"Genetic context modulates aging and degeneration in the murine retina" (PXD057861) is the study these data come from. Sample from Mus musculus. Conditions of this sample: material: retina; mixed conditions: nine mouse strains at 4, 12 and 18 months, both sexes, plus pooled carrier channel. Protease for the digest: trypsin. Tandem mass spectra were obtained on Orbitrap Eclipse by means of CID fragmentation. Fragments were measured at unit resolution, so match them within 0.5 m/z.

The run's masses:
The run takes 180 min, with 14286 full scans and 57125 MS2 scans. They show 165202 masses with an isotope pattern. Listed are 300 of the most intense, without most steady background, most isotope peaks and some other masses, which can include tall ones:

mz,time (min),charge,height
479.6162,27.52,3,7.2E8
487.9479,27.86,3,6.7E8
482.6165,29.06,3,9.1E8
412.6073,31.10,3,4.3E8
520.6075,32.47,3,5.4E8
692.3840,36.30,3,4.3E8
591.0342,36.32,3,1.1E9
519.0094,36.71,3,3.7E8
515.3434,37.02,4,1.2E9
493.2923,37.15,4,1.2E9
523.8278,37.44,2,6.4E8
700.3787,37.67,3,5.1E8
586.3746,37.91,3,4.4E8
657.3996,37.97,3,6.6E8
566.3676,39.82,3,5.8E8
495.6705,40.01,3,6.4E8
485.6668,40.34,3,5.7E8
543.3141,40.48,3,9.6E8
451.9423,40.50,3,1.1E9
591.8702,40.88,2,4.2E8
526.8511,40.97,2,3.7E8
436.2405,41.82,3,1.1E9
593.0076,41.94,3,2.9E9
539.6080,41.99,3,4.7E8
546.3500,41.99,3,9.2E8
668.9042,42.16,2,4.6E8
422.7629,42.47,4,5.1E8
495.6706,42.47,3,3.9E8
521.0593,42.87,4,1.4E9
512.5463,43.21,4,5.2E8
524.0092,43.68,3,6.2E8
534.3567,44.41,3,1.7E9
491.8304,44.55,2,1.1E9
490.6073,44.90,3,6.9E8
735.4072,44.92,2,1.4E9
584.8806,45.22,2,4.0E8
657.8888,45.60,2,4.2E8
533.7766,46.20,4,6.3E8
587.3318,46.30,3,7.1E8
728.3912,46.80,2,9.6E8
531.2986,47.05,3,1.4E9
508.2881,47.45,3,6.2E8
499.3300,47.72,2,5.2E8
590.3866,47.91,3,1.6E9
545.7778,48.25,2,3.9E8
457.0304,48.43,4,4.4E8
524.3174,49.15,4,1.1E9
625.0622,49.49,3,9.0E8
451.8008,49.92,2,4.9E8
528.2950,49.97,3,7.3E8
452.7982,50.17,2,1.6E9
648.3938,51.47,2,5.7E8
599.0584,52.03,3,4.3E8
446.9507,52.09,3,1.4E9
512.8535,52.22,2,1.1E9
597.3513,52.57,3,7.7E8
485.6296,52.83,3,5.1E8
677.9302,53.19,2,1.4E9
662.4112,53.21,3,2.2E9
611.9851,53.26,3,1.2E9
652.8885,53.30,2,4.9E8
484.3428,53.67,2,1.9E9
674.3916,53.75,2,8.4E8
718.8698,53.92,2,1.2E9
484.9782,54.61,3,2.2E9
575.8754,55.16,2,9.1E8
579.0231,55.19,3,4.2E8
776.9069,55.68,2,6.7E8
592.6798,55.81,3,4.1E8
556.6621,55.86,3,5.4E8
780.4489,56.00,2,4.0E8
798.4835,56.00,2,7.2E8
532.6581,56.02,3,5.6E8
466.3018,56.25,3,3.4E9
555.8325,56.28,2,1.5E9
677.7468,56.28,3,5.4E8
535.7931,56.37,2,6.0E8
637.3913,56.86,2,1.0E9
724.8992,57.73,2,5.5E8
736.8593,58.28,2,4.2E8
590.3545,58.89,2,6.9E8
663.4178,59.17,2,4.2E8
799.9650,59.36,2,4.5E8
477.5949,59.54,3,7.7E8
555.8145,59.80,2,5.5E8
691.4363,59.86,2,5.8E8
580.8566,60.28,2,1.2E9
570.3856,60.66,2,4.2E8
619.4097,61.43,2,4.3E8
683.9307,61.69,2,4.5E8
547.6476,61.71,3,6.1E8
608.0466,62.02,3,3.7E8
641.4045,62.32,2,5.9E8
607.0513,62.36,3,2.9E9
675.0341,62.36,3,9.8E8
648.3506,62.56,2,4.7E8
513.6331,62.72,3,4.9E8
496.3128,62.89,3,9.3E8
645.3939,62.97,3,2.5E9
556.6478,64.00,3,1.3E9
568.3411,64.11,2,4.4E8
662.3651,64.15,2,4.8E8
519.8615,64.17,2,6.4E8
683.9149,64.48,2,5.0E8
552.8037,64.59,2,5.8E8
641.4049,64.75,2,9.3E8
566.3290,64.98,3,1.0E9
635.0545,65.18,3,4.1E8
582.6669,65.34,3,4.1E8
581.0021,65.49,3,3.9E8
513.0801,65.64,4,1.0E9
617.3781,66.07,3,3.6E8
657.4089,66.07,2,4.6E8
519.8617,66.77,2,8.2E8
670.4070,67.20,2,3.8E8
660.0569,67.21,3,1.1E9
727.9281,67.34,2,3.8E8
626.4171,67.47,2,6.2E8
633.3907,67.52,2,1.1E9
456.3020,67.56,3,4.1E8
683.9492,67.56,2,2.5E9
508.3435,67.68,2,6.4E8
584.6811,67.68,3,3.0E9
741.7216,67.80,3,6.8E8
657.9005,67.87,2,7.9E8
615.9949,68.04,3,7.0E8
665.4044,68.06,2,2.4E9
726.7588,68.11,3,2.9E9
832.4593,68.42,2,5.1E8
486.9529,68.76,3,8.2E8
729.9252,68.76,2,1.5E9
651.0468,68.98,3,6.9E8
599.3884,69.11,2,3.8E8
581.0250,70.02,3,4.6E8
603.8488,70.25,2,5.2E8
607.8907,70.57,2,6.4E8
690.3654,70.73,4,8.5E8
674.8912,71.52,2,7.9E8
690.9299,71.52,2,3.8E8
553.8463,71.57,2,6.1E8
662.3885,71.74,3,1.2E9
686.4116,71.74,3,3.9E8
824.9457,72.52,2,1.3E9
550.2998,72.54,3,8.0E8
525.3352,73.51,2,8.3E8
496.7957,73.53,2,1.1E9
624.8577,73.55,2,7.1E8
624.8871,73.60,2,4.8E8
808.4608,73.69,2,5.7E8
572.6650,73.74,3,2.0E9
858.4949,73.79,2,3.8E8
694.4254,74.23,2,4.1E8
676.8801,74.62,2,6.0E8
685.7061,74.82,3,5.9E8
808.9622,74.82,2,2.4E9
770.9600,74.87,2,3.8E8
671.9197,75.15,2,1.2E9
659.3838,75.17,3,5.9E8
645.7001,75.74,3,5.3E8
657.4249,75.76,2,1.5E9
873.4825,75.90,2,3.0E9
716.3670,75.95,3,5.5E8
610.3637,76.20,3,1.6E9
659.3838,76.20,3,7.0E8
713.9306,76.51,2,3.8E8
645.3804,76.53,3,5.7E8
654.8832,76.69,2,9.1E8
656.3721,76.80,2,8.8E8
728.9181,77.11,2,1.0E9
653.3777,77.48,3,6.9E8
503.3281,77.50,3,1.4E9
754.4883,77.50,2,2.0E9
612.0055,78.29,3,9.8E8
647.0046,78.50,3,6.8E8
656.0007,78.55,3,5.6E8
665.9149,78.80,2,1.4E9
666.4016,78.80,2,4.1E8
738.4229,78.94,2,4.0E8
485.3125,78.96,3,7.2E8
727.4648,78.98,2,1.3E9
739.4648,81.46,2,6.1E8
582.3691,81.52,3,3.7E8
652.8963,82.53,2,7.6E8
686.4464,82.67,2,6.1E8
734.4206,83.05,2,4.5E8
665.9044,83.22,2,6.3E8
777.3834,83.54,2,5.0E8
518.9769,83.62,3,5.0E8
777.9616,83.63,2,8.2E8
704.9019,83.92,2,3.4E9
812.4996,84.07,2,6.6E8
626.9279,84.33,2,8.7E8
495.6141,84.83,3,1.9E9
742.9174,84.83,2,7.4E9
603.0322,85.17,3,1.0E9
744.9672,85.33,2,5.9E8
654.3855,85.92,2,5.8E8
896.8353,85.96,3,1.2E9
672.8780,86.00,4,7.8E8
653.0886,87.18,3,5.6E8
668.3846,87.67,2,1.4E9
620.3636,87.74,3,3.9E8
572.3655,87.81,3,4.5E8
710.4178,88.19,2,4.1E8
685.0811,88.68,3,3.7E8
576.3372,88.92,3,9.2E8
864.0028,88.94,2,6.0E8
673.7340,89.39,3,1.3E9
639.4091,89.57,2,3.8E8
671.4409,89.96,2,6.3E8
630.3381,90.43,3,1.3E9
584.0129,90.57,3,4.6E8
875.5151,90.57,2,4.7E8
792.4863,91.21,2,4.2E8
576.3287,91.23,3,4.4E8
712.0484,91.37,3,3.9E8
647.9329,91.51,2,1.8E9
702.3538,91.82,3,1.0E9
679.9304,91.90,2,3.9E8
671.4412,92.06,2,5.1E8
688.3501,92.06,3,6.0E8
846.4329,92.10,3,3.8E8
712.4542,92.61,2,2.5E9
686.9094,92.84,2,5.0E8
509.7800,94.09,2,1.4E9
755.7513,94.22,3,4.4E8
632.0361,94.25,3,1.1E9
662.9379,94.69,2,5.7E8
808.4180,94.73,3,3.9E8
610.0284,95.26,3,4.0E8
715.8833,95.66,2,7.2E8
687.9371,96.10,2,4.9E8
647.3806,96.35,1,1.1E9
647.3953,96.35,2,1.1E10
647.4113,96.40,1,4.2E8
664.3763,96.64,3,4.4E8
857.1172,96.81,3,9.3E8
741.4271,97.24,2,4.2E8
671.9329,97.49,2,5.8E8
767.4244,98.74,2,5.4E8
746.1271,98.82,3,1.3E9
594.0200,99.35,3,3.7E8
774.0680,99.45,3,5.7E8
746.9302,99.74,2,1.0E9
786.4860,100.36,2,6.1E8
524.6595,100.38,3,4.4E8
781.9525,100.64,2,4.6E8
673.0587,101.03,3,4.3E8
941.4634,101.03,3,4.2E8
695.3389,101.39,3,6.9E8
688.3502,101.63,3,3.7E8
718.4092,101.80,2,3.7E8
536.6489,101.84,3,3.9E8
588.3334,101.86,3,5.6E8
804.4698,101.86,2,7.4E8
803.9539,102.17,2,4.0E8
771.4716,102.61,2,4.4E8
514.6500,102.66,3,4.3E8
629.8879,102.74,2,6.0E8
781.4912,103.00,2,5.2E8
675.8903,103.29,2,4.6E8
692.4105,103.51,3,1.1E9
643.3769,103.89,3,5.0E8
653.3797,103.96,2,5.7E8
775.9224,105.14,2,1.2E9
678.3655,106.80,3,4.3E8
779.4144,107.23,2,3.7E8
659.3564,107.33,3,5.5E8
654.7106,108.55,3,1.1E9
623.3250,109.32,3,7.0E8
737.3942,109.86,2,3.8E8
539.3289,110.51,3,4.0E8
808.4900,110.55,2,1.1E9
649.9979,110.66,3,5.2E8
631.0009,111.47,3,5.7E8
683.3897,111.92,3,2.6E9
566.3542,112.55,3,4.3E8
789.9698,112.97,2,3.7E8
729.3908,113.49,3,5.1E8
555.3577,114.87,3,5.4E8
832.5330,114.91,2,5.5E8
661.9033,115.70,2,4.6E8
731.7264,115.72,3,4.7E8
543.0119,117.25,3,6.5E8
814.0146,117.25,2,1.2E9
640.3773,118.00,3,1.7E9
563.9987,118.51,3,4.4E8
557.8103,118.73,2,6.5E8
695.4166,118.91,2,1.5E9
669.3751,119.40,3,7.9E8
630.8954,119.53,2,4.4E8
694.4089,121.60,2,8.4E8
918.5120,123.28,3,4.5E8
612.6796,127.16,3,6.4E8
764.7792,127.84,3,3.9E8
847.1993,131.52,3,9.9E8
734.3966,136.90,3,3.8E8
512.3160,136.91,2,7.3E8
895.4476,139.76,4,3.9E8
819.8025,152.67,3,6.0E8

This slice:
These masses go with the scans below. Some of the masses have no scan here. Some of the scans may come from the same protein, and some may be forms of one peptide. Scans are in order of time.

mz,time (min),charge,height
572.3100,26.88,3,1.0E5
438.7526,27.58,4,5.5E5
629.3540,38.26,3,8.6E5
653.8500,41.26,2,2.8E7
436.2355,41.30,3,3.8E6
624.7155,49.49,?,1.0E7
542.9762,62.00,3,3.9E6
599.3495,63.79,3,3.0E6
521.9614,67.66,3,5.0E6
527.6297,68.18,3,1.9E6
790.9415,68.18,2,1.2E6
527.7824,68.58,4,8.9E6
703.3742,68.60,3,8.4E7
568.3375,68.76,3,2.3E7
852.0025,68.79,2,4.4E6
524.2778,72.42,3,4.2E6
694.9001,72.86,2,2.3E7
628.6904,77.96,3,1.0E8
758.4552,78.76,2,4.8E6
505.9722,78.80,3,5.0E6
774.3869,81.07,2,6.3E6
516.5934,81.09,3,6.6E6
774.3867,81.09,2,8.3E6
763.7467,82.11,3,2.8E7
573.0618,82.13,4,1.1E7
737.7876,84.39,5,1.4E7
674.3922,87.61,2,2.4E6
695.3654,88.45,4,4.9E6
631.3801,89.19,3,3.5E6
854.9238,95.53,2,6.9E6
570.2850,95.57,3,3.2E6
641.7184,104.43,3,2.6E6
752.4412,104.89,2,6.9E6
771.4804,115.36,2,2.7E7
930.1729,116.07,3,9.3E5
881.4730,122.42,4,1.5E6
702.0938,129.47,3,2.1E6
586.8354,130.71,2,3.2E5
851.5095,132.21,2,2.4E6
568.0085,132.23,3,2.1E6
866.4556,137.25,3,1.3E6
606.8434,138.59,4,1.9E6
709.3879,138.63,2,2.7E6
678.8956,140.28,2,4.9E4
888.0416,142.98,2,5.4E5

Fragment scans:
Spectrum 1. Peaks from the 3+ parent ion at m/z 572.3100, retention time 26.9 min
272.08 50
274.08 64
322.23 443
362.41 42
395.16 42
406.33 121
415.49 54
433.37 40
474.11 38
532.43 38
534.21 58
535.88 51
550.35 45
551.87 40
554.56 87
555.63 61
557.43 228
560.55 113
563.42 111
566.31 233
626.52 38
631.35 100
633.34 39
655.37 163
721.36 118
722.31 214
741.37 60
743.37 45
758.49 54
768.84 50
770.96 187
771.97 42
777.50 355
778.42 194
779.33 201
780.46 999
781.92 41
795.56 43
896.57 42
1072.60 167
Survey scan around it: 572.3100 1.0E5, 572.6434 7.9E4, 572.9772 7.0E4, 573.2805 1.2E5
Rank 1: (tmtpro)-TPAGPGTADSQRPR - 99%
Annotation:
272.08 → y2
322.23 → y5++
362.41 → y10+++
406.33 → b1
415.49 → y7++
566.31 → prec-H2O+++
631.35 → b4
655.37 → y13++
722.31 → b12++
741.37 → y6-NH3
758.49 → y6
770.96 → b13++
1072.60 → b9

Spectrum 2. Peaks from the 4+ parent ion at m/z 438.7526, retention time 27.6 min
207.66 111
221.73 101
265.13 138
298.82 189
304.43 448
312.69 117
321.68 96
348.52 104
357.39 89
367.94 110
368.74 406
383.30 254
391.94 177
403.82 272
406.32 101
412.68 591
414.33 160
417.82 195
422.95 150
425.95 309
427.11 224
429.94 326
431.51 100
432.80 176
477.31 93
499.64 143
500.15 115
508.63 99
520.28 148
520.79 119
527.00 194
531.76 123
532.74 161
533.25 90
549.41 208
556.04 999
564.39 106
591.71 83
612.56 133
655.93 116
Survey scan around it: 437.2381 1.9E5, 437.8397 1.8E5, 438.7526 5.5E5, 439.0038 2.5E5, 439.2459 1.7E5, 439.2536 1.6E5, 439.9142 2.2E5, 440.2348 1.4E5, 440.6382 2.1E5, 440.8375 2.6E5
Rank 1: (tmtpro)-HSLASTDEK(tmtpro)R - 99%
Annotation:
221.73 → b1++
265.13 → b2++
304.43 → y2++
321.68 → b3++
357.39 → b4++
368.74 → y3++
414.33 → a1
520.28 → y6++
556.04 → y7++
612.56 → y8++
655.93 → y9++

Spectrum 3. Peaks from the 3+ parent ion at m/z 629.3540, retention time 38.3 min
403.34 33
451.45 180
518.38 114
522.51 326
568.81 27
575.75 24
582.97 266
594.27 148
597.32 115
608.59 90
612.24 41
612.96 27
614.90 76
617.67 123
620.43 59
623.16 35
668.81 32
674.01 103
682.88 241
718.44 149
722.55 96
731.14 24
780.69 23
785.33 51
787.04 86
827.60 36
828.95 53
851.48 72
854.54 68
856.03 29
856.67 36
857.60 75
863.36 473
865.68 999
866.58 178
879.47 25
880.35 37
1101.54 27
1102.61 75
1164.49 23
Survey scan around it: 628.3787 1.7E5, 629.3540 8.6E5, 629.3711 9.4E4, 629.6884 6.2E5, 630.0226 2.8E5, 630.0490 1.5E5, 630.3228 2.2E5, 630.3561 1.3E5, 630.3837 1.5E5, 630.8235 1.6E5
Rank 1: (tmtpro)-RNTETEESLAK(tmtpro) - 99%
Annotation:
403.34 → b4++
451.45 → y1
518.38 → b6++
522.51 → y2
582.97 → b7++
597.32 → y8-H2O++ or y8-NH3++
617.67 → b8-H2O++ or y3-H2O
674.01 → b9-H2O++
682.88 → b9++
718.44 → b10++
722.55 → y4
851.48 → y5
1164.49 → b7

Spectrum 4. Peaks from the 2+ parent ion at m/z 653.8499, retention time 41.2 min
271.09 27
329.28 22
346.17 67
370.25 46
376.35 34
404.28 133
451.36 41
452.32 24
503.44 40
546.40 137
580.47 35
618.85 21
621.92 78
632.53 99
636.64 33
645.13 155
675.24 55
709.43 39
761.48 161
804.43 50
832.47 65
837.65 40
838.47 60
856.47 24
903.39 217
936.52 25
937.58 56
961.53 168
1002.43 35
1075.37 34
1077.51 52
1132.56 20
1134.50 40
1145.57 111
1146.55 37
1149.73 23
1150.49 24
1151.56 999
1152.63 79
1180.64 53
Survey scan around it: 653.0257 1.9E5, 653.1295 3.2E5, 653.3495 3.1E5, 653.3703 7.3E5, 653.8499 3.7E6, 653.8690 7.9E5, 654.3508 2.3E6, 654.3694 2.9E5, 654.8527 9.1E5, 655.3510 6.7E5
Rank 1: (tmtpro)-VVEEAENGR - 99%
Annotation:
346.17 → y3
376.35 → a1
404.28 → b1
503.44 → b2
546.40 → y5
632.53 → b3
645.13 → prec-H2O++
675.24 → y6
761.48 → b4
832.47 → b5
903.39 → y8
961.53 → b6
1132.56 → b8

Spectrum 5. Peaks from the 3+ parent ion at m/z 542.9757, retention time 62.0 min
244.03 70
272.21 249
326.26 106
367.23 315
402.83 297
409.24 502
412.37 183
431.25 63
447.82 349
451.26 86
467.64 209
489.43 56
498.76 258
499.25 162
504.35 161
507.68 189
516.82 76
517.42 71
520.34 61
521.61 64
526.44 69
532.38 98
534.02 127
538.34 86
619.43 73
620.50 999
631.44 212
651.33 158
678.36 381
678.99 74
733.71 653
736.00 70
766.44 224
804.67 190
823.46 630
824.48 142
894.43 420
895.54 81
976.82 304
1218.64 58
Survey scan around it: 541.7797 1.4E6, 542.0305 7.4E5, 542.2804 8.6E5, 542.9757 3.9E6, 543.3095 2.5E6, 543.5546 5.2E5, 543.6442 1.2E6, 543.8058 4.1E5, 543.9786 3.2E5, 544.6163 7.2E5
Rank 1: (tmtpro)-TTLLAGDIEHPR - 99%
Annotation:
272.21 → y2
326.26 → y5++
402.83 → b5++
409.24 → y3
412.37 → y7++
431.25 → b6++
447.82 → y8++
504.35 → y9++
520.34 → y4-H2O
538.34 → y4
620.50 → b3
651.33 → y5
678.36 → b10++
733.71 → b4
766.44 → y6
804.67 → b5
823.46 → y7
824.48 → y7 M+1
894.43 → y8
895.54 → y8 M+1
976.82 → b7
1218.64 → b9

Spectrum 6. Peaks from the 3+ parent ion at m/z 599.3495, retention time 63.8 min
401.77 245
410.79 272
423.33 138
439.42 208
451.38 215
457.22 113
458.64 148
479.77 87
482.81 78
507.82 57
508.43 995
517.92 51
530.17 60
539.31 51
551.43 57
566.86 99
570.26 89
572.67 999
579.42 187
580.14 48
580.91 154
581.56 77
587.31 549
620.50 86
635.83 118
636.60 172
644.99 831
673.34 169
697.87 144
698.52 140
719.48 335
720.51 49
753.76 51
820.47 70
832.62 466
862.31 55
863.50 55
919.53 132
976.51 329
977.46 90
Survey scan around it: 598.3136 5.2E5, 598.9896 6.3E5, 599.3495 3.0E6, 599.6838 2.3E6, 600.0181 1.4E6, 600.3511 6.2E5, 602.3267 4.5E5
Rank 1: (ac)-AGPRPVVLSGPSGAGK(tmtpro) - 99%
Annotation:
410.79 → y6++
439.42 → y7++
451.38 → y1
482.81 → y8++
508.43 → y2
539.31 → y9++
579.42 → y3
580.14 → y10-H2O++
580.91 → b12++
620.50 → b6
636.60 → y4
644.99 → b14++
673.34 → b15++
719.48 → b7
720.51 → b7 M+1
820.47 → y6
832.62 → b8
919.53 → b9
976.51 → b10
977.46 → b10 M+1

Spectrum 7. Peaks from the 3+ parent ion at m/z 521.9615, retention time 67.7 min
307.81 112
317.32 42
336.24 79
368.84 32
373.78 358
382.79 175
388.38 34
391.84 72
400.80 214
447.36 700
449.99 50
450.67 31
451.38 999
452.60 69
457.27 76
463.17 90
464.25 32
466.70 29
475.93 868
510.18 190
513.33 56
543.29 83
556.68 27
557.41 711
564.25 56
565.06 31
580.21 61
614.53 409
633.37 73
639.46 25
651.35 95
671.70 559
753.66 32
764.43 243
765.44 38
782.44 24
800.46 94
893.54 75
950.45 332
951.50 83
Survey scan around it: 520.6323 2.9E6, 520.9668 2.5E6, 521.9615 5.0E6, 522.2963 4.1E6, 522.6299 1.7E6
Rank 1: (tmtpro)-C(cam)VSIEGYK(tmtpro) - 99%
Annotation:
307.81 → y2++
336.24 → y3++
373.78 → b4-H2O++
382.79 → b4++
391.84 → y4-H2O++
400.80 → y4++
447.36 → b5++
451.38 → y1
457.27 → y5++
475.93 → b6++
557.41 → b7++
564.25 → b2
614.53 → y2
633.37 → b3-H2O
651.35 → b3
764.43 → b4
765.44 → b4 M+1
782.44 → y4-H2O
800.46 → y4
893.54 → b5
950.45 → b6
951.50 → b6 M+1

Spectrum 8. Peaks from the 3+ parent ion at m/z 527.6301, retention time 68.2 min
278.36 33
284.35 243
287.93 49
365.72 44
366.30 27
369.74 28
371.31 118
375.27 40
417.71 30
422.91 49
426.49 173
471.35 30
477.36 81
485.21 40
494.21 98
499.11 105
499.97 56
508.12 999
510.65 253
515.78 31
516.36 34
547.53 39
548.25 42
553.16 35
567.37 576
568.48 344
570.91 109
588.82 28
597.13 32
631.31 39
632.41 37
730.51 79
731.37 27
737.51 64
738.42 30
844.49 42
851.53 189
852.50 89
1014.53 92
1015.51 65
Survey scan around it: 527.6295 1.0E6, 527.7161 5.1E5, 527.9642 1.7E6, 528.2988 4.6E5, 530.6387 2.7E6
Rank 1: (tmtpro)-ATPYNYPVPVR - 99%
Annotation:
284.35 → y5++
365.72 → y6++
371.31 → y3
422.91 → y7++
426.49 → b5++
477.36 → b2
499.11 → b6-H2O++
508.12 → b6++
547.53 → b7-H2O++
567.37 → y5
730.51 → y6
731.37 → y6 M+1
737.51 → b4
738.42 → b4 M+1
844.49 → y7
851.53 → b5
852.50 → b5 M+1
1014.53 → b6
1015.51 → b6 M+1

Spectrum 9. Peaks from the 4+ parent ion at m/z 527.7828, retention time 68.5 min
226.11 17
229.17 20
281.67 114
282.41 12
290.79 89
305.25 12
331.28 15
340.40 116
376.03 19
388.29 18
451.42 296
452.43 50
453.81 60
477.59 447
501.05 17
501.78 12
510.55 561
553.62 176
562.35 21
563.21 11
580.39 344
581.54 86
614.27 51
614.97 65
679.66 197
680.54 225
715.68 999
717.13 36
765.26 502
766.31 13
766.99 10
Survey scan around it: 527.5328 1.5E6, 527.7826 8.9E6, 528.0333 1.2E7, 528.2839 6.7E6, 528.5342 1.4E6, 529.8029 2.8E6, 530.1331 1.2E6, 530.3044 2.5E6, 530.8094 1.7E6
Rank 1: (tmtpro)-WLHNEDQMAVEK(tmtpro) - 99%
Annotation:
290.79 → y2++
340.40 → y3++
451.42 → y1
452.43 → y1 M+1
562.35 → y2-H2O
580.39 → y2
581.54 → y2 M+1
614.27 → b7++
679.66 → y3 or b8++
715.68 → b9++
765.26 → b10++

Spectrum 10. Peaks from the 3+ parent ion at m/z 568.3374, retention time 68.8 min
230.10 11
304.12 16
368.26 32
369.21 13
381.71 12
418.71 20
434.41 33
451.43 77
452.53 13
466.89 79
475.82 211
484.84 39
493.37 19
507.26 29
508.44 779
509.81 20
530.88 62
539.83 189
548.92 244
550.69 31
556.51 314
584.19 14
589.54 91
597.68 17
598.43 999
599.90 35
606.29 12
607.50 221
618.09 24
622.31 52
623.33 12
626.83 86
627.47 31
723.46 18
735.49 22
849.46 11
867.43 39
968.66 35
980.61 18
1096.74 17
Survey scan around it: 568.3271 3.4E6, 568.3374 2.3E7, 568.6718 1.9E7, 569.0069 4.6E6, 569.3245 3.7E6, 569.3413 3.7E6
Rank 1: (tmtpro)-VAFTGSTQVGK(tmtpro) - 99%
Annotation:
368.26 → y4++
451.43 → y1
452.53 → y1 M+1
475.82 → b7-H2O++
484.84 → b7++
508.44 → y2
539.83 → b8-H2O++
548.92 → b8++
589.54 → y3-H2O or b9-H2O++
598.43 → b9++
607.50 → y3
618.09 → b10-H2O++
622.31 → b3
623.33 → b3 M+1
626.83 → b10++
735.49 → y4
867.43 → b6
968.66 → b7
980.61 → y7
1096.74 → b8

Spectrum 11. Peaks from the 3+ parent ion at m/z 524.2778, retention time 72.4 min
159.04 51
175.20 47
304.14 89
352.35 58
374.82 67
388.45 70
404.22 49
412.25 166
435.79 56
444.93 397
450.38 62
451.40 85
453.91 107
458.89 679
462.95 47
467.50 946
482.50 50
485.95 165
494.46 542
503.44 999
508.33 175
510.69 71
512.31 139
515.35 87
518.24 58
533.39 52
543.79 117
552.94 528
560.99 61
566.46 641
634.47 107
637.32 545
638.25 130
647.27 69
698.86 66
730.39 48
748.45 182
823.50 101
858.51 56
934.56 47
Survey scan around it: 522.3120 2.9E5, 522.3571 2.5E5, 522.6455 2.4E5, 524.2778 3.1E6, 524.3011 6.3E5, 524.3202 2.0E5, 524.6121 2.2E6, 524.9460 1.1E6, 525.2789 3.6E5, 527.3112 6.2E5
Rank 1: (tmtpro)-VEGGTWAVYER - 99%
Annotation:
159.04 → W immonium
175.20 → y1
304.14 → y2
374.82 → b5++
404.22 → b1
412.25 → y6++
453.91 → y7-H2O++
458.89 → b6-H2O++
462.95 → y7++
467.50 → y3 or b6++
482.50 → y8-H2O++
494.46 → b7-H2O++
503.44 → b7++
515.35 → b2-H2O
533.39 → b2
543.79 → b8-H2O++
552.94 → b8++
566.46 → y4
634.47 → b9++
637.32 → y5
638.25 → y5 M+1
647.27 → b4
698.86 → b10++
730.39 → b5-H2O
748.45 → b5
823.50 → y6
934.56 → b6

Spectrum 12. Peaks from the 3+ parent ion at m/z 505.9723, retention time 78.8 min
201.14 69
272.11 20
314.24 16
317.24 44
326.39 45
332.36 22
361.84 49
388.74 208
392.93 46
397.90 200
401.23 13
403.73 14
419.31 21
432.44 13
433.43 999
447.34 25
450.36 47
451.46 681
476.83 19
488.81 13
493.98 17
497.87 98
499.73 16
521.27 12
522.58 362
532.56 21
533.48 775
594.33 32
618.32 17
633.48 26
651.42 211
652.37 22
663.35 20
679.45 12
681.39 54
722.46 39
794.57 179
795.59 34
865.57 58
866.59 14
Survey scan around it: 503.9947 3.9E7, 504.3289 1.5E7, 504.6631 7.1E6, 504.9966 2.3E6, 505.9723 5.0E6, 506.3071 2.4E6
Rank 1: (tmtpro)-AAFSLAEAK(tmtpro) - 99%
Annotation:
326.39 → y3++
332.36 → b4-H2O++
361.84 → y4++
388.74 → b5-H2O++
397.90 → b5++
419.31 → a2
433.43 → b6++
447.34 → b2
451.46 → y1
497.87 → b7++
522.58 → y2
533.48 → b8++
594.33 → b3
633.48 → y3-H2O
651.42 → y3
652.37 → y3 M+1
663.35 → b4-H2O
681.39 → b4
722.46 → y4
794.57 → b5
795.59 → b5 M+1
865.57 → b6
866.59 → b6 M+1

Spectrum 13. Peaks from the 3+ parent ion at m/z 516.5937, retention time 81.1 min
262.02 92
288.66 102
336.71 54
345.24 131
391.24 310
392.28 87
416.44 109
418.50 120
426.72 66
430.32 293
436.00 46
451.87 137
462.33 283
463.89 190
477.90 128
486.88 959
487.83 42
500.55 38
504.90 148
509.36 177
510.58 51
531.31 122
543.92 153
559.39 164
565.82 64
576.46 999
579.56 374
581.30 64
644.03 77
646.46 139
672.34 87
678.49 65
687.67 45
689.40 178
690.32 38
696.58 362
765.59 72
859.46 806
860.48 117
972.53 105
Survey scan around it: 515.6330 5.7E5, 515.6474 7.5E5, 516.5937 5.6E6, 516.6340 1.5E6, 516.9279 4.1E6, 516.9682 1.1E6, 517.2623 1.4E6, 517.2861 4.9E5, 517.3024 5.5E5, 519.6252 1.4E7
Rank 1: (tmtpro)-FEDYLNAESR - 99%
Annotation:
262.02 → y2
288.66 → y5++
345.24 → y6++
391.24 → y3
392.28 → y3 M+1
426.72 → y7++
430.32 → b4++
462.33 → y4
477.90 → b5-H2O++
486.88 → b5++
543.92 → b6++
576.46 → y5
579.56 → b7++
581.30 → b2
644.03 → b8++
672.34 → y6-NH3
687.67 → b9++
689.40 → y6
690.32 → y6 M+1
696.58 → b3
859.46 → b4
860.48 → b4 M+1
972.53 → b5

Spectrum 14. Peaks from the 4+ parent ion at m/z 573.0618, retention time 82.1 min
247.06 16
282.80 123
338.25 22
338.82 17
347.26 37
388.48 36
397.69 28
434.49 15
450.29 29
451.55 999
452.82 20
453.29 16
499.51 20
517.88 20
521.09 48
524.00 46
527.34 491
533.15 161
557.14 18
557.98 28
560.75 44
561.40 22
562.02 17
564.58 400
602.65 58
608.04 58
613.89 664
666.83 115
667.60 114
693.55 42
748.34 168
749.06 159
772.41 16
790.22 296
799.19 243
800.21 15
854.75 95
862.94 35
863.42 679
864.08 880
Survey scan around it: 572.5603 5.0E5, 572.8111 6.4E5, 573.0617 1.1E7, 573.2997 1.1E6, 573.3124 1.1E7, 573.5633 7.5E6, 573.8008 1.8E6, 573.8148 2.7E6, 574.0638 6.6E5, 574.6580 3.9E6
Rank 1: (tmtpro)-ELGEHGLYEYTELK(tmtpro) - 99%
Annotation:
282.80 → y2++
451.55 → y1
521.09 → b7++
564.58 → y2
602.65 → b8++
666.83 → b9++
693.55 → y3
748.34 → b10++
790.22 → b11-H2O++
799.19 → b11++
854.75 → b12-H2O++
863.42 → b12++

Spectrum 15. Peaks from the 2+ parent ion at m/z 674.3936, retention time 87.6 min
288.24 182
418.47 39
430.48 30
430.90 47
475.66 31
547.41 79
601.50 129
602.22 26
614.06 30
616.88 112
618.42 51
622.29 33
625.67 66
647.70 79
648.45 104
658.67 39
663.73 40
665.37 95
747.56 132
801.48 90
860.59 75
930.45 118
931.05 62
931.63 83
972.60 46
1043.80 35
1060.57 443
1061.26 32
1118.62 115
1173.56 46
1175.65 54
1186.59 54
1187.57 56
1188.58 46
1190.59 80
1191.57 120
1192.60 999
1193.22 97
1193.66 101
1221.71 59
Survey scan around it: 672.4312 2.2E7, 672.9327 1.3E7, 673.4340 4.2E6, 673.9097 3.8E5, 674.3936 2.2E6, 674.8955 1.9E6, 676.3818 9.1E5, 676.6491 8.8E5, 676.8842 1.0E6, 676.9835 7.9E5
Rank 1: (tmtpro)-LEAELAEIR - 99%
Annotation:
288.24 → y2
418.47 → b1
547.41 → b2
601.50 → y5
618.42 → b3
665.37 → prec-H2O++
747.56 → b4
801.48 → y7
860.59 → b5
930.45 → y8
1060.57 → b7
1173.56 → b8

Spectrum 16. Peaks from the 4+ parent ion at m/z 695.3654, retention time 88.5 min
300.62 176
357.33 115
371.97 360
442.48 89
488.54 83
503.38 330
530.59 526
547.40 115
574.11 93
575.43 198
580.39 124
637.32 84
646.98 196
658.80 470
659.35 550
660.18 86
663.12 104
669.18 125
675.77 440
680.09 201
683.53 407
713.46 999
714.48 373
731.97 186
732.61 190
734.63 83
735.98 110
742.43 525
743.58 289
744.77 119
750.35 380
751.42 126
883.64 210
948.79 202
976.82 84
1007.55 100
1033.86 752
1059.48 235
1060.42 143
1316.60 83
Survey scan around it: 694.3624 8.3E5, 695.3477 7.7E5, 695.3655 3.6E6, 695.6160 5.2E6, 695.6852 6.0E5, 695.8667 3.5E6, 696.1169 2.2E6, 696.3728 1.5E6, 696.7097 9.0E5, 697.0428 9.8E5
Rank 1: (tmtpro)-VVPLP(ox)GPP(ox)GAAGLP(ox)GSP(ox)GFP(ox)GPQGDR - 35% or anything else - 65%
Annotation:
357.33 → b4++
371.97 → y7++
442.48 → b6++
503.38 → b2
530.59 → y10++
547.40 → b8++
574.11 → y11++
646.98 → b11++
658.80 → y13++
713.46 → b4
714.48 → b4 M+1
731.97 → b13++
742.43 → y7
743.58 → y7 M+1
883.64 → b6
948.79 → y20++
976.82 → y21++
1033.86 → y22++
1059.48 → y10
1060.42 → y10 M+1
1316.60 → y13

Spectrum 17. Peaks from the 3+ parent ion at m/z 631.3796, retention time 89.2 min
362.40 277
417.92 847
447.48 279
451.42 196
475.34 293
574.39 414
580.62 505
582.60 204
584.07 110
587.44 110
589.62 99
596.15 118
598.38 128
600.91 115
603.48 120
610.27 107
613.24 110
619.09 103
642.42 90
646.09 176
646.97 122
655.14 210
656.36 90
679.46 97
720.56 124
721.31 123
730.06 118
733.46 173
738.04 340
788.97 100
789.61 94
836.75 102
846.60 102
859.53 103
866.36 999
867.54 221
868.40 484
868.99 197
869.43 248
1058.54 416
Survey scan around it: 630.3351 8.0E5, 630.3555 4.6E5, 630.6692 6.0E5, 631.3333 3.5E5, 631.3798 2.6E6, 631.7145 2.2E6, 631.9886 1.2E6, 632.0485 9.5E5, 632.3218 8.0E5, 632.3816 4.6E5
Rank 1: (tmtpro)-IWEIPDGGLK(tmtpro)R - 95%
Annotation:
417.92 → y5++
475.34 → y6++
580.62 → y8++
720.56 → y3
733.46 → b3
738.04 → y10++
846.60 → b4
859.53 → b10++
1058.54 → b6

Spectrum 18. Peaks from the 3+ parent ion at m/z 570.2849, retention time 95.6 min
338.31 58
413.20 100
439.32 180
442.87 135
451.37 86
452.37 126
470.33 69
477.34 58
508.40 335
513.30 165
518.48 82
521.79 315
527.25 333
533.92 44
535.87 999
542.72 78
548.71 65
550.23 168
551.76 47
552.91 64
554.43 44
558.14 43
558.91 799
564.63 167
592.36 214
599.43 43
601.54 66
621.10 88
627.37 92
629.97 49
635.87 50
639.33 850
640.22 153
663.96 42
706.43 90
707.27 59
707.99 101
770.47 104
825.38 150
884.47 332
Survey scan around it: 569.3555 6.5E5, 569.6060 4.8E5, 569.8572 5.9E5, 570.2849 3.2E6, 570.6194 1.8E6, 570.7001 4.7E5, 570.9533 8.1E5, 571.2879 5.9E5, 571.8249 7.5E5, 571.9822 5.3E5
Rank 1: (tmtpro)-FFGNNWAETYR - 99%
Annotation:
338.31 → y2
413.20 → y6++
439.32 → y3
442.87 → b5++
452.37 → b1
470.33 → y7++
518.48 → y8-H2O++
527.25 → y8++
535.87 → b6++
550.23 → y4-H2O
564.63 → prec-H2O+++
599.43 → b2
635.87 → b8++
639.33 → y5
640.22 → y5 M+1
770.47 → b4
825.38 → y6
884.47 → b5

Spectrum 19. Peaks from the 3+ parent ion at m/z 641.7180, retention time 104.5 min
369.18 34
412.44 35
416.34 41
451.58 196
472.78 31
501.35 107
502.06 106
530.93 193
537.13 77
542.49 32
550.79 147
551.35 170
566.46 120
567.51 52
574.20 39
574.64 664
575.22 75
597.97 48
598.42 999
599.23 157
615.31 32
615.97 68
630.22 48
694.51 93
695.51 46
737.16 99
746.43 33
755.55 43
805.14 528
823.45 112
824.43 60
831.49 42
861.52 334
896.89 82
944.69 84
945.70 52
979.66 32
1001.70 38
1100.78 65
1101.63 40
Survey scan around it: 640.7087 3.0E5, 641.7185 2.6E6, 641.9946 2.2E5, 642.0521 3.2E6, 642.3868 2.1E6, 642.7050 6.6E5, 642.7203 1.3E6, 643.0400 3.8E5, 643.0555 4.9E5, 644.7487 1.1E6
Rank 1: (tmtpro)-IVSNLLGVEQDK(tmtpro) - 99%
Annotation:
412.44 → y4++
451.58 → y1
501.35 → b7++
551.35 → b8++
566.46 → y2
567.51 → y2 M+1
694.51 → y3
695.51 → y3 M+1
737.16 → b11++
823.45 → y4
824.43 → y4 M+1
831.49 → b5
944.69 → b6
945.70 → b6 M+1
979.66 → y6
1001.70 → b7
1100.78 → b8
1101.63 → b8 M+1

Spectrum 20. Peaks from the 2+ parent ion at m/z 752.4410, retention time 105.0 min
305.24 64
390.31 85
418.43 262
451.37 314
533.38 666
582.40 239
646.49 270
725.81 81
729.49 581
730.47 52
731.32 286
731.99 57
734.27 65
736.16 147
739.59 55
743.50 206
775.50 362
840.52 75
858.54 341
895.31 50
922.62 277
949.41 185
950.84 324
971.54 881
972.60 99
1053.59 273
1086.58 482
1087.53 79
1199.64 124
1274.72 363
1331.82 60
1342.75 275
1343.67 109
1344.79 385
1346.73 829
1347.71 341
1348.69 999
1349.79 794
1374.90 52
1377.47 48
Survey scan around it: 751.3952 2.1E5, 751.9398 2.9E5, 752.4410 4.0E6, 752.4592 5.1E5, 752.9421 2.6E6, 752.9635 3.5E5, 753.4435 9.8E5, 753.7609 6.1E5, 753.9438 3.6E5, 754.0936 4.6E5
Rank 1: (tmtpro)-LDIEFMK(tmtpro) - 85% or (tmtpro)-LDLEFMK(tmtpro) - 15%
I/L variants: identical fragment masses.
Annotation for the leading candidate:
390.31 → a1
418.43 → b1
451.37 → y1
533.38 → b2
582.40 → y2
646.49 → b3
729.49 → y3
730.47 → y3 M+1
743.50 → prec-H2O++
775.50 → b4
840.52 → y4-H2O
858.54 → y4
922.62 → b5
971.54 → y5
972.60 → y5 M+1
1053.59 → b6
1086.58 → y6
1087.53 → y6 M+1

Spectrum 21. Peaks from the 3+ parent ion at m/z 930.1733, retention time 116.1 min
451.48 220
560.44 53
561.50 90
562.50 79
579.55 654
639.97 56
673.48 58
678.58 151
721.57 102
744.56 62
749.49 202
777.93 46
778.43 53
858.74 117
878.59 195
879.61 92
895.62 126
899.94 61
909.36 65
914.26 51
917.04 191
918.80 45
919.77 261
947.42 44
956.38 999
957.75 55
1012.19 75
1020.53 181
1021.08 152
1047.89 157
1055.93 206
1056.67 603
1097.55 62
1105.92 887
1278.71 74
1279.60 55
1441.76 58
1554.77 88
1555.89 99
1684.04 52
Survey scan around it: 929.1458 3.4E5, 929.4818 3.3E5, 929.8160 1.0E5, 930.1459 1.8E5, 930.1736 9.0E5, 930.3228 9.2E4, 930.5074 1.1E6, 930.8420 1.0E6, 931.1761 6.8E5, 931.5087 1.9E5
Rank 1: (tmtpro)-ALALANSDSMYIENLEAVQK(tmtpro) - 99%
Annotation:
451.48 → y1
560.44 → b3
561.50 → y2-H2O
579.55 → y2
639.97 → b10++
673.48 → b4
678.58 → y3
721.57 → b11++
744.56 → b5
749.49 → y4
777.93 → b12++
858.74 → b6
878.59 → y5
879.61 → y5 M+1
899.94 → b14++
956.38 → b15++
1020.53 → b16++
1055.93 → b17++
1105.92 → y7 or b18++
1278.71 → b10
1279.60 → b10 M+1
1441.76 → b11
1554.77 → b12
1555.89 → b12 M+1
1684.04 → b13

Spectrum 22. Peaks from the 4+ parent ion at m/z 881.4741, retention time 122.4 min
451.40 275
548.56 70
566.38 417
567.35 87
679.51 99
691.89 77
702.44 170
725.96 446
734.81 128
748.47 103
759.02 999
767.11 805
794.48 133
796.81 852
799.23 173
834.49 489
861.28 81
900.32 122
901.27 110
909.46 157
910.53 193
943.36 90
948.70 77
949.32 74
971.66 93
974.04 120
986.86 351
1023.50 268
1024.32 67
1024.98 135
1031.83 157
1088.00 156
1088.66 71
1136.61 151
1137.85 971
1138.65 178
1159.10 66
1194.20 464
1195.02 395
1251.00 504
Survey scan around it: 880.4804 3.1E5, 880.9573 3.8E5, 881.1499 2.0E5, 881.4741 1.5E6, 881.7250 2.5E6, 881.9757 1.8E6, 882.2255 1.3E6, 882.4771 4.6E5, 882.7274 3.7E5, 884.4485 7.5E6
Rank 1: (tmtpro)-TDM(ox)ESSK(tmtpro)EPGLFDLVIINDDLDK(tmtpro) - 98%
Annotation:
451.40 → y1
566.38 → y2
567.35 → y2 M+1
679.51 → y3
702.44 → b7++
767.11 → b8++
794.48 → y4
900.32 → b11++
909.46 → y5
974.04 → b12++
1023.50 → y6
1024.32 → y6 M+1
1031.83 → b13++
1088.00 → b14++
1136.61 → y7
1137.85 → b15++
1194.20 → b16++
1251.00 → b17++

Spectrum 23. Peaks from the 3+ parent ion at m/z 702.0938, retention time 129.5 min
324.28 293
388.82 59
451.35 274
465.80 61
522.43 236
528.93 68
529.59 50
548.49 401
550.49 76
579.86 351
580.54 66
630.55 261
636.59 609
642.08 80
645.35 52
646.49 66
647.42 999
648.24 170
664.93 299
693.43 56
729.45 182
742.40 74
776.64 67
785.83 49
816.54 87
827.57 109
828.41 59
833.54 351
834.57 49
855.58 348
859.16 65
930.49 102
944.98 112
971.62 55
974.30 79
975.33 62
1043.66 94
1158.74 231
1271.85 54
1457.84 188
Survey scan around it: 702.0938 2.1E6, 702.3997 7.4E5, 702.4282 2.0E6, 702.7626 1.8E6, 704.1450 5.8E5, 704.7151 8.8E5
Rank 1: (tmtpro)-VLIWNLDIGEPVK(tmtpro) - 99%
Annotation:
324.28 → y3++
388.82 → y4++
451.35 → y1
522.43 → b6++ or y7-H2O++
550.49 → y2
579.86 → b7++
630.55 → b3
636.59 → b8++
645.35 → y9++
647.42 → y3
648.24 → y3 M+1
664.93 → b9++
776.64 → y4
816.54 → b4
827.57 → b12++
833.54 → y5
834.57 → y5 M+1
930.49 → b5
1043.66 → b6
1158.74 → b7
1271.85 → b8
1457.84 → b10

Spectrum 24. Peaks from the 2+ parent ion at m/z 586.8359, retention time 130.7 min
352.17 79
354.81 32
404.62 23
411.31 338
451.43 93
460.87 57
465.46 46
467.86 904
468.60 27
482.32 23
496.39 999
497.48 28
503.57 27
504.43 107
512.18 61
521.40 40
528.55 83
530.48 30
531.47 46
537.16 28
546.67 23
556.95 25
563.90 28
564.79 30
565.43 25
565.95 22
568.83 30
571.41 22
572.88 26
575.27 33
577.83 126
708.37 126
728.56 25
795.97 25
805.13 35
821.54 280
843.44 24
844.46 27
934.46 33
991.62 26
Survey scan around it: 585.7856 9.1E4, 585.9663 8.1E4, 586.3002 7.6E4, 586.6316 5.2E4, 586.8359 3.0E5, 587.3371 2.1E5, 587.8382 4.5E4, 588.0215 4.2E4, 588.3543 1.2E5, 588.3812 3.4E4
Rank 1: (tmtpro)-NFAALLGY - 85% or anything else - 15%
Annotation:
352.17 → y3
577.83 → prec-H2O++
708.37 → b4
821.54 → b5
934.46 → b6
991.62 → b7

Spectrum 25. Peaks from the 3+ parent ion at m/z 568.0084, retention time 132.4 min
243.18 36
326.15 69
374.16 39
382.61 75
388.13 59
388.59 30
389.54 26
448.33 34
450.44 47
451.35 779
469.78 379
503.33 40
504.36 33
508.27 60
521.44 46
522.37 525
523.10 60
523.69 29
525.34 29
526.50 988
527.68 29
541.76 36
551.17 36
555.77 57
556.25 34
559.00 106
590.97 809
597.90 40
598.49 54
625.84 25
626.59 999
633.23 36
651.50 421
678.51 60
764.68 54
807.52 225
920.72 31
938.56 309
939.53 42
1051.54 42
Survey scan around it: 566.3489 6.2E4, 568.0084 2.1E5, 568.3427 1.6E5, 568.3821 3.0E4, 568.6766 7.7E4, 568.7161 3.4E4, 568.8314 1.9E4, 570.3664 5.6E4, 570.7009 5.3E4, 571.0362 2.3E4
Rank 1: (tmtpro)-LFLEMLEAK(tmtpro) - 99%
Annotation:
448.33 → y5++
451.35 → y1
469.78 → b5++
522.37 → y2
526.50 → b6++
590.97 → b7++
626.59 → b8++
651.50 → y3
678.51 → b3
807.52 → b4
938.56 → b5
939.53 → b5 M+1
1051.54 → b6

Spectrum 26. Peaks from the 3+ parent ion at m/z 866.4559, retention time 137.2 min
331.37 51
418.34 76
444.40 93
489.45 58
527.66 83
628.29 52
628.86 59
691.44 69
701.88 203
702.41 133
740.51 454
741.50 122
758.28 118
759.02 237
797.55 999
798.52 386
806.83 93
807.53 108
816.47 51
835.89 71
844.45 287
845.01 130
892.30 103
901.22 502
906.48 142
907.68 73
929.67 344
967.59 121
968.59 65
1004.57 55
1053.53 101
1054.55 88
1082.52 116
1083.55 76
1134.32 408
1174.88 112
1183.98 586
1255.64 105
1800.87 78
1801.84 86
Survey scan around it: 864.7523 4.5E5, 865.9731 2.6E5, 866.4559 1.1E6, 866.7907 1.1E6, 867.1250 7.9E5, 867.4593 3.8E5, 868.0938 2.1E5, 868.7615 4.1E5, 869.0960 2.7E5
Rank 1: (tmtpro)-LASDSQFSDFLDGLGPAQLVGR - 99%
Annotation:
331.37 → y3
418.34 → b1
444.40 → y4
489.45 → b2
628.29 → b9++
691.44 → b4
701.88 → b10++
740.51 → y7
741.50 → y7 M+1
758.28 → b11++
797.55 → y8
798.52 → y8 M+1
806.83 → b12-H2O++
844.45 → b13++
901.22 → b14++
906.48 → b6
907.68 → b6 M+1
929.67 → b15++
967.59 → y10
968.59 → y10 M+1
1004.57 → b17-H2O++
1053.53 → b7
1082.52 → y11
1083.55 → y11 M+1
1134.32 → b19++
1174.88 → b20-H2O++
1183.98 → b20++
1255.64 → b9
1800.87 → b14
1801.84 → b14 M+1

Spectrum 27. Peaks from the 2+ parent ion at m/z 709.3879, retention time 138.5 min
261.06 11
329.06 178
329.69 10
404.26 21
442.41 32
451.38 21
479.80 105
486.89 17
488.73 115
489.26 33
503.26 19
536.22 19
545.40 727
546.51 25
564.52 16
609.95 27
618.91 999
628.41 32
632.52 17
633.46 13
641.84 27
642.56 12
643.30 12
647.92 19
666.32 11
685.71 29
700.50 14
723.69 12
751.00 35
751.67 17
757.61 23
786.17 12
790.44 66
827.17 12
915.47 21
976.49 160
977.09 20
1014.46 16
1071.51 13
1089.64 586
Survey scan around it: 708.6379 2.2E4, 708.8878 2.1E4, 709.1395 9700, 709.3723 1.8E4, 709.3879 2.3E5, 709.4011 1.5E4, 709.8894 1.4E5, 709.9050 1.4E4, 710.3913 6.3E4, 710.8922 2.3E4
Rank 1: (tmtpro)-VVEGTWIFY - 99%
Annotation:
329.06 → y2
404.26 → b1
442.41 → y3
628.41 → y4
790.44 → b5
915.47 → y7
976.49 → b6
1089.64 → b7

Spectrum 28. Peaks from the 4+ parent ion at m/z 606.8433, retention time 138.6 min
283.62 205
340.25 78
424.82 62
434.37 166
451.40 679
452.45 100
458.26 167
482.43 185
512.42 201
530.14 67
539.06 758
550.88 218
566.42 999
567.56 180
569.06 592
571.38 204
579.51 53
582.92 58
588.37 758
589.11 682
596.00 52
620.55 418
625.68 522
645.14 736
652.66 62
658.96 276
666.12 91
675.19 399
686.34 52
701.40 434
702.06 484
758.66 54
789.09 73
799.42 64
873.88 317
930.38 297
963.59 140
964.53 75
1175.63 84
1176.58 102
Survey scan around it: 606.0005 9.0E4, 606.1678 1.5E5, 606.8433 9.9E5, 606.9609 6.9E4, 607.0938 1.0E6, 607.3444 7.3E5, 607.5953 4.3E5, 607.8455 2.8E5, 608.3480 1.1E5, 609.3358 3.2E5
Compared with scan 22, this peptide measures about 1098.52 Da lighter. The peaks in common include scan 22's y1 and y2. Moved by the same mass, divided by the ion's charge: that scan's b12++ to 424.82 (b5++ here), b13++ to 482.43 (b6++ here), b14++ to 539.06 (b7++ here), b16++ to 645.14 (b9++ here).
Rank 1: (tmtpro)-EPGLFDLVIINDDLDK(tmtpro) - 99%
Annotation:
340.25 → y3++
424.82 → b5++
434.37 → b1 or y1-NH3
451.40 → y1
452.45 → y1 M+1
482.43 → b6++
512.42 → y6++
539.06 → b7++
566.42 → y2
567.56 → y2 M+1
569.06 → y7++
571.38 → b3-NH3
579.51 → b8-H2O++
588.37 → b3 or b8++
625.68 → y8++
645.14 → b9++
666.12 → y9-H2O++
675.19 → y9++
701.40 → b4 or b10++
758.66 → b11++
789.09 → y11++
873.88 → b13++
930.38 → b14++
963.59 → b6
964.53 → b6 M+1
1175.63 → b8

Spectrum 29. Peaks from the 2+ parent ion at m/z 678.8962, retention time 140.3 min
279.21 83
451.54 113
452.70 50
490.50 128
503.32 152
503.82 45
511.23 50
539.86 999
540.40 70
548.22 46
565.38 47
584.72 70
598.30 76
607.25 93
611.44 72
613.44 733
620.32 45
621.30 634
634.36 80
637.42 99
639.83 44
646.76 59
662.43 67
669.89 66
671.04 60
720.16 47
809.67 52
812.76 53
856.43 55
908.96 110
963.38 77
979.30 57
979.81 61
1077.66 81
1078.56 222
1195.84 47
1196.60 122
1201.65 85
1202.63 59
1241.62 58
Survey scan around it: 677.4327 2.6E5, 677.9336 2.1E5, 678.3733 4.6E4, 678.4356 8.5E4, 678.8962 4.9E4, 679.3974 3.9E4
Rank 1: (tmtpro)-FAGGTAGLVFL - 80% or anything else - 20%
Annotation:
279.21 → y2
548.22 → y5
637.42 → b4
669.89 → prec-H2O++
809.67 → b6
979.81 → b8
1078.56 → b9

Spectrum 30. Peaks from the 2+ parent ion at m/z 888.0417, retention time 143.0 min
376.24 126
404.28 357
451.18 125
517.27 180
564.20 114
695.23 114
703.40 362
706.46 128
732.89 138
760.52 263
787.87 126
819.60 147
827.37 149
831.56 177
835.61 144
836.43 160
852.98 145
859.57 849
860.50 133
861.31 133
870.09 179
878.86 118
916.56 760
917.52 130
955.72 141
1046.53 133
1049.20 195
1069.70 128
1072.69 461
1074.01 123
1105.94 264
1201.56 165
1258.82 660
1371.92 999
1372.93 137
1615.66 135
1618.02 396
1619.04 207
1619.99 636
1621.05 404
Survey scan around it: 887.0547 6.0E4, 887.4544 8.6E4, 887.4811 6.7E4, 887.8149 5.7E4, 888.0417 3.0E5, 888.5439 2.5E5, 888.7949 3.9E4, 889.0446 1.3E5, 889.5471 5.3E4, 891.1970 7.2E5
Rank 1: (tmtpro)-VLGEGVPILASFLR - 99%
Annotation:
376.24 → a1
404.28 → b1
517.27 → b2
703.40 → b4
706.46 → y6
760.52 → b5
819.60 → y7
831.56 → a6
859.57 → b6
860.50 → b6 M+1
878.86 → prec-H2O++
916.56 → y8
917.52 → y8 M+1
1069.70 → b8
1072.69 → y10
1201.56 → y11
1258.82 → y12
1371.92 → y13
1372.93 → y13 M+1

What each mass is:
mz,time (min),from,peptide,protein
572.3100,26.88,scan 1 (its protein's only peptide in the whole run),(tmtpro)-TPAGPGTADSQRPR,Tanc1 (rests on one peptide)
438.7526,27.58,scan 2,(tmtpro)-HSLASTDEK(tmtpro)R,Lrp1
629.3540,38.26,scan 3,(tmtpro)-RNTETEESLAK(tmtpro),Guk1
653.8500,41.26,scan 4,(tmtpro)-VVEEAENGR,Ptma
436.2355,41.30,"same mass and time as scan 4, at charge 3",(tmtpro)-VVEEAENGR,Ptma
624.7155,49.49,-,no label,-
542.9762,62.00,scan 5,(tmtpro)-TTLLAGDIEHPR,Lrp1
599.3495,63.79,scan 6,(ac)-AGPRPVVLSGPSGAGK(tmtpro),Guk1
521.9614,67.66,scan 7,(tmtpro)-C(cam)VSIEGYK(tmtpro),Idh3a
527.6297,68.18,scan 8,(tmtpro)-ATPYNYPVPVR,Ndufa3
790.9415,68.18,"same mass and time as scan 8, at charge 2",(tmtpro)-ATPYNYPVPVR,Ndufa3
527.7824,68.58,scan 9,(tmtpro)-WLHNEDQMAVEK(tmtpro),Taldo1
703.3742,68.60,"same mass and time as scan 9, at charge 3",(tmtpro)-WLHNEDQMAVEK(tmtpro),Taldo1
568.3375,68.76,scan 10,(tmtpro)-VAFTGSTQVGK(tmtpro),Aldh1a1
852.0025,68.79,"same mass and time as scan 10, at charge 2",(tmtpro)-VAFTGSTQVGK(tmtpro),Aldh1a1
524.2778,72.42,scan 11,(tmtpro)-VEGGTWAVYER,Crygs
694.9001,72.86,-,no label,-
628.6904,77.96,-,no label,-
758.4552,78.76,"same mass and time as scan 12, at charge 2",(tmtpro)-AAFSLAEAK(tmtpro),Atp6v1d
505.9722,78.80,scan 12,(tmtpro)-AAFSLAEAK(tmtpro),Atp6v1d
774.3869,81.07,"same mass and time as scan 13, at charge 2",(tmtpro)-FEDYLNAESR,Septin7
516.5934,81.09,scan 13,(tmtpro)-FEDYLNAESR,Septin7
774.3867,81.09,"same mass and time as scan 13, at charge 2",(tmtpro)-FEDYLNAESR,Septin7
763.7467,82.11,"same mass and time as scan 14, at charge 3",(tmtpro)-ELGEHGLYEYTELK(tmtpro),Aldh1a1 (or a close relative)
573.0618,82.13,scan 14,(tmtpro)-ELGEHGLYEYTELK(tmtpro),Aldh1a1 (or a close relative)
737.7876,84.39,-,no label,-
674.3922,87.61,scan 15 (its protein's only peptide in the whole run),(tmtpro)-LEAELAEIR,Bfsp2 (rests on one peptide)
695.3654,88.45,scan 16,(tmtpro)-VVPLP(ox)GPP(ox)GAAGLP(ox)GSP(ox)GFP(ox)GPQGDR (only a guess),"Col4a1, if the peptide is right"
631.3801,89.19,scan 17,(tmtpro)-IWEIPDGGLK(tmtpro)R,Coro2b
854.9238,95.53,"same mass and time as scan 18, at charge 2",(tmtpro)-FFGNNWAETYR,Akr7a2
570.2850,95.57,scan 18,(tmtpro)-FFGNNWAETYR,Akr7a2
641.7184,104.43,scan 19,(tmtpro)-IVSNLLGVEQDK(tmtpro),Esrrb
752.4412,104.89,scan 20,(tmtpro)-LDIEFMK(tmtpro),Septin7 (or a close relative)
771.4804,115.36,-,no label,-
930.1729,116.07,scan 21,(tmtpro)-ALALANSDSMYIENLEAVQK(tmtpro),Esrrb
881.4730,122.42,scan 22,(tmtpro)-TDM(ox)ESSK(tmtpro)EPGLFDLVIINDDLDK(tmtpro),Guk1
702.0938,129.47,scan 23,(tmtpro)-VLIWNLDIGEPVK(tmtpro),Coro2b
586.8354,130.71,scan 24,(tmtpro)-NFAALLGY,Vwa8
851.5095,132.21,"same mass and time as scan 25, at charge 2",(tmtpro)-LFLEMLEAK(tmtpro),Esrrb (or a close relative)
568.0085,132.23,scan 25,(tmtpro)-LFLEMLEAK(tmtpro),Esrrb (or a close relative)
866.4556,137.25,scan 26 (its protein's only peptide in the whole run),(tmtpro)-LASDSQFSDFLDGLGPAQLVGR,Rims2 (rests on one peptide)
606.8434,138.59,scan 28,(tmtpro)-EPGLFDLVIINDDLDK(tmtpro),Guk1
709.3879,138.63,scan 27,(tmtpro)-VVEGTWIFY,Crygs
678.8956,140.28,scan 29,(tmtpro)-FAGGTAGLVFL (uncertain),"Cox15, if the peptide is right"
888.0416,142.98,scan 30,(tmtpro)-VLGEGVPILASFLR,Cand1

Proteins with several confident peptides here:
- Scans 2 and 5: 2 peptides of Prolow-density lipoprotein receptor-related protein 1 (Lrp1, Q91ZX7). These scans cover residues 1380-1391 and 4520-4529 of its 4545 residues.
- Scans 3, 6, 22 and 28: 4 peptides of Guanylate kinase (Guk1, Q64520). These scans cover residues 2-17, 137-147 and 154-176 of its 198 residues.
- Scans 10 and 14: 2 peptides of Aldehyde dehydrogenase 1A1 (Aldh1a1, P24549). These scans cover residues 242-252 and 477-490 of its 501 residues. 1 of the peptides could also come from a close relative.
- Scans 11 and 27: 2 peptides of Gamma-crystallin S (Crygs, O35486). These scans cover residues 42-52 and 132-140 of its 178 residues.
- Scans 13 and 20: 2 peptides of Septin-7 (Septin7, O55131). These scans cover residues 137-146 and 174-180 of its 436 residues. 1 of the peptides could also come from a close relative.
- Scans 17 and 23: 2 peptides of Coronin-2B (Coro2b, Q8BH44). These scans cover residues 114-124 and 162-174 of its 480 residues.
- Scans 19, 21 and 25: 3 peptides of Steroid hormone receptor ERR2 (Esrrb, Q61539). These scans cover residues 212-223, 346-365 and 424-432 of its 433 residues. 1 of the peptides could also come from a close relative.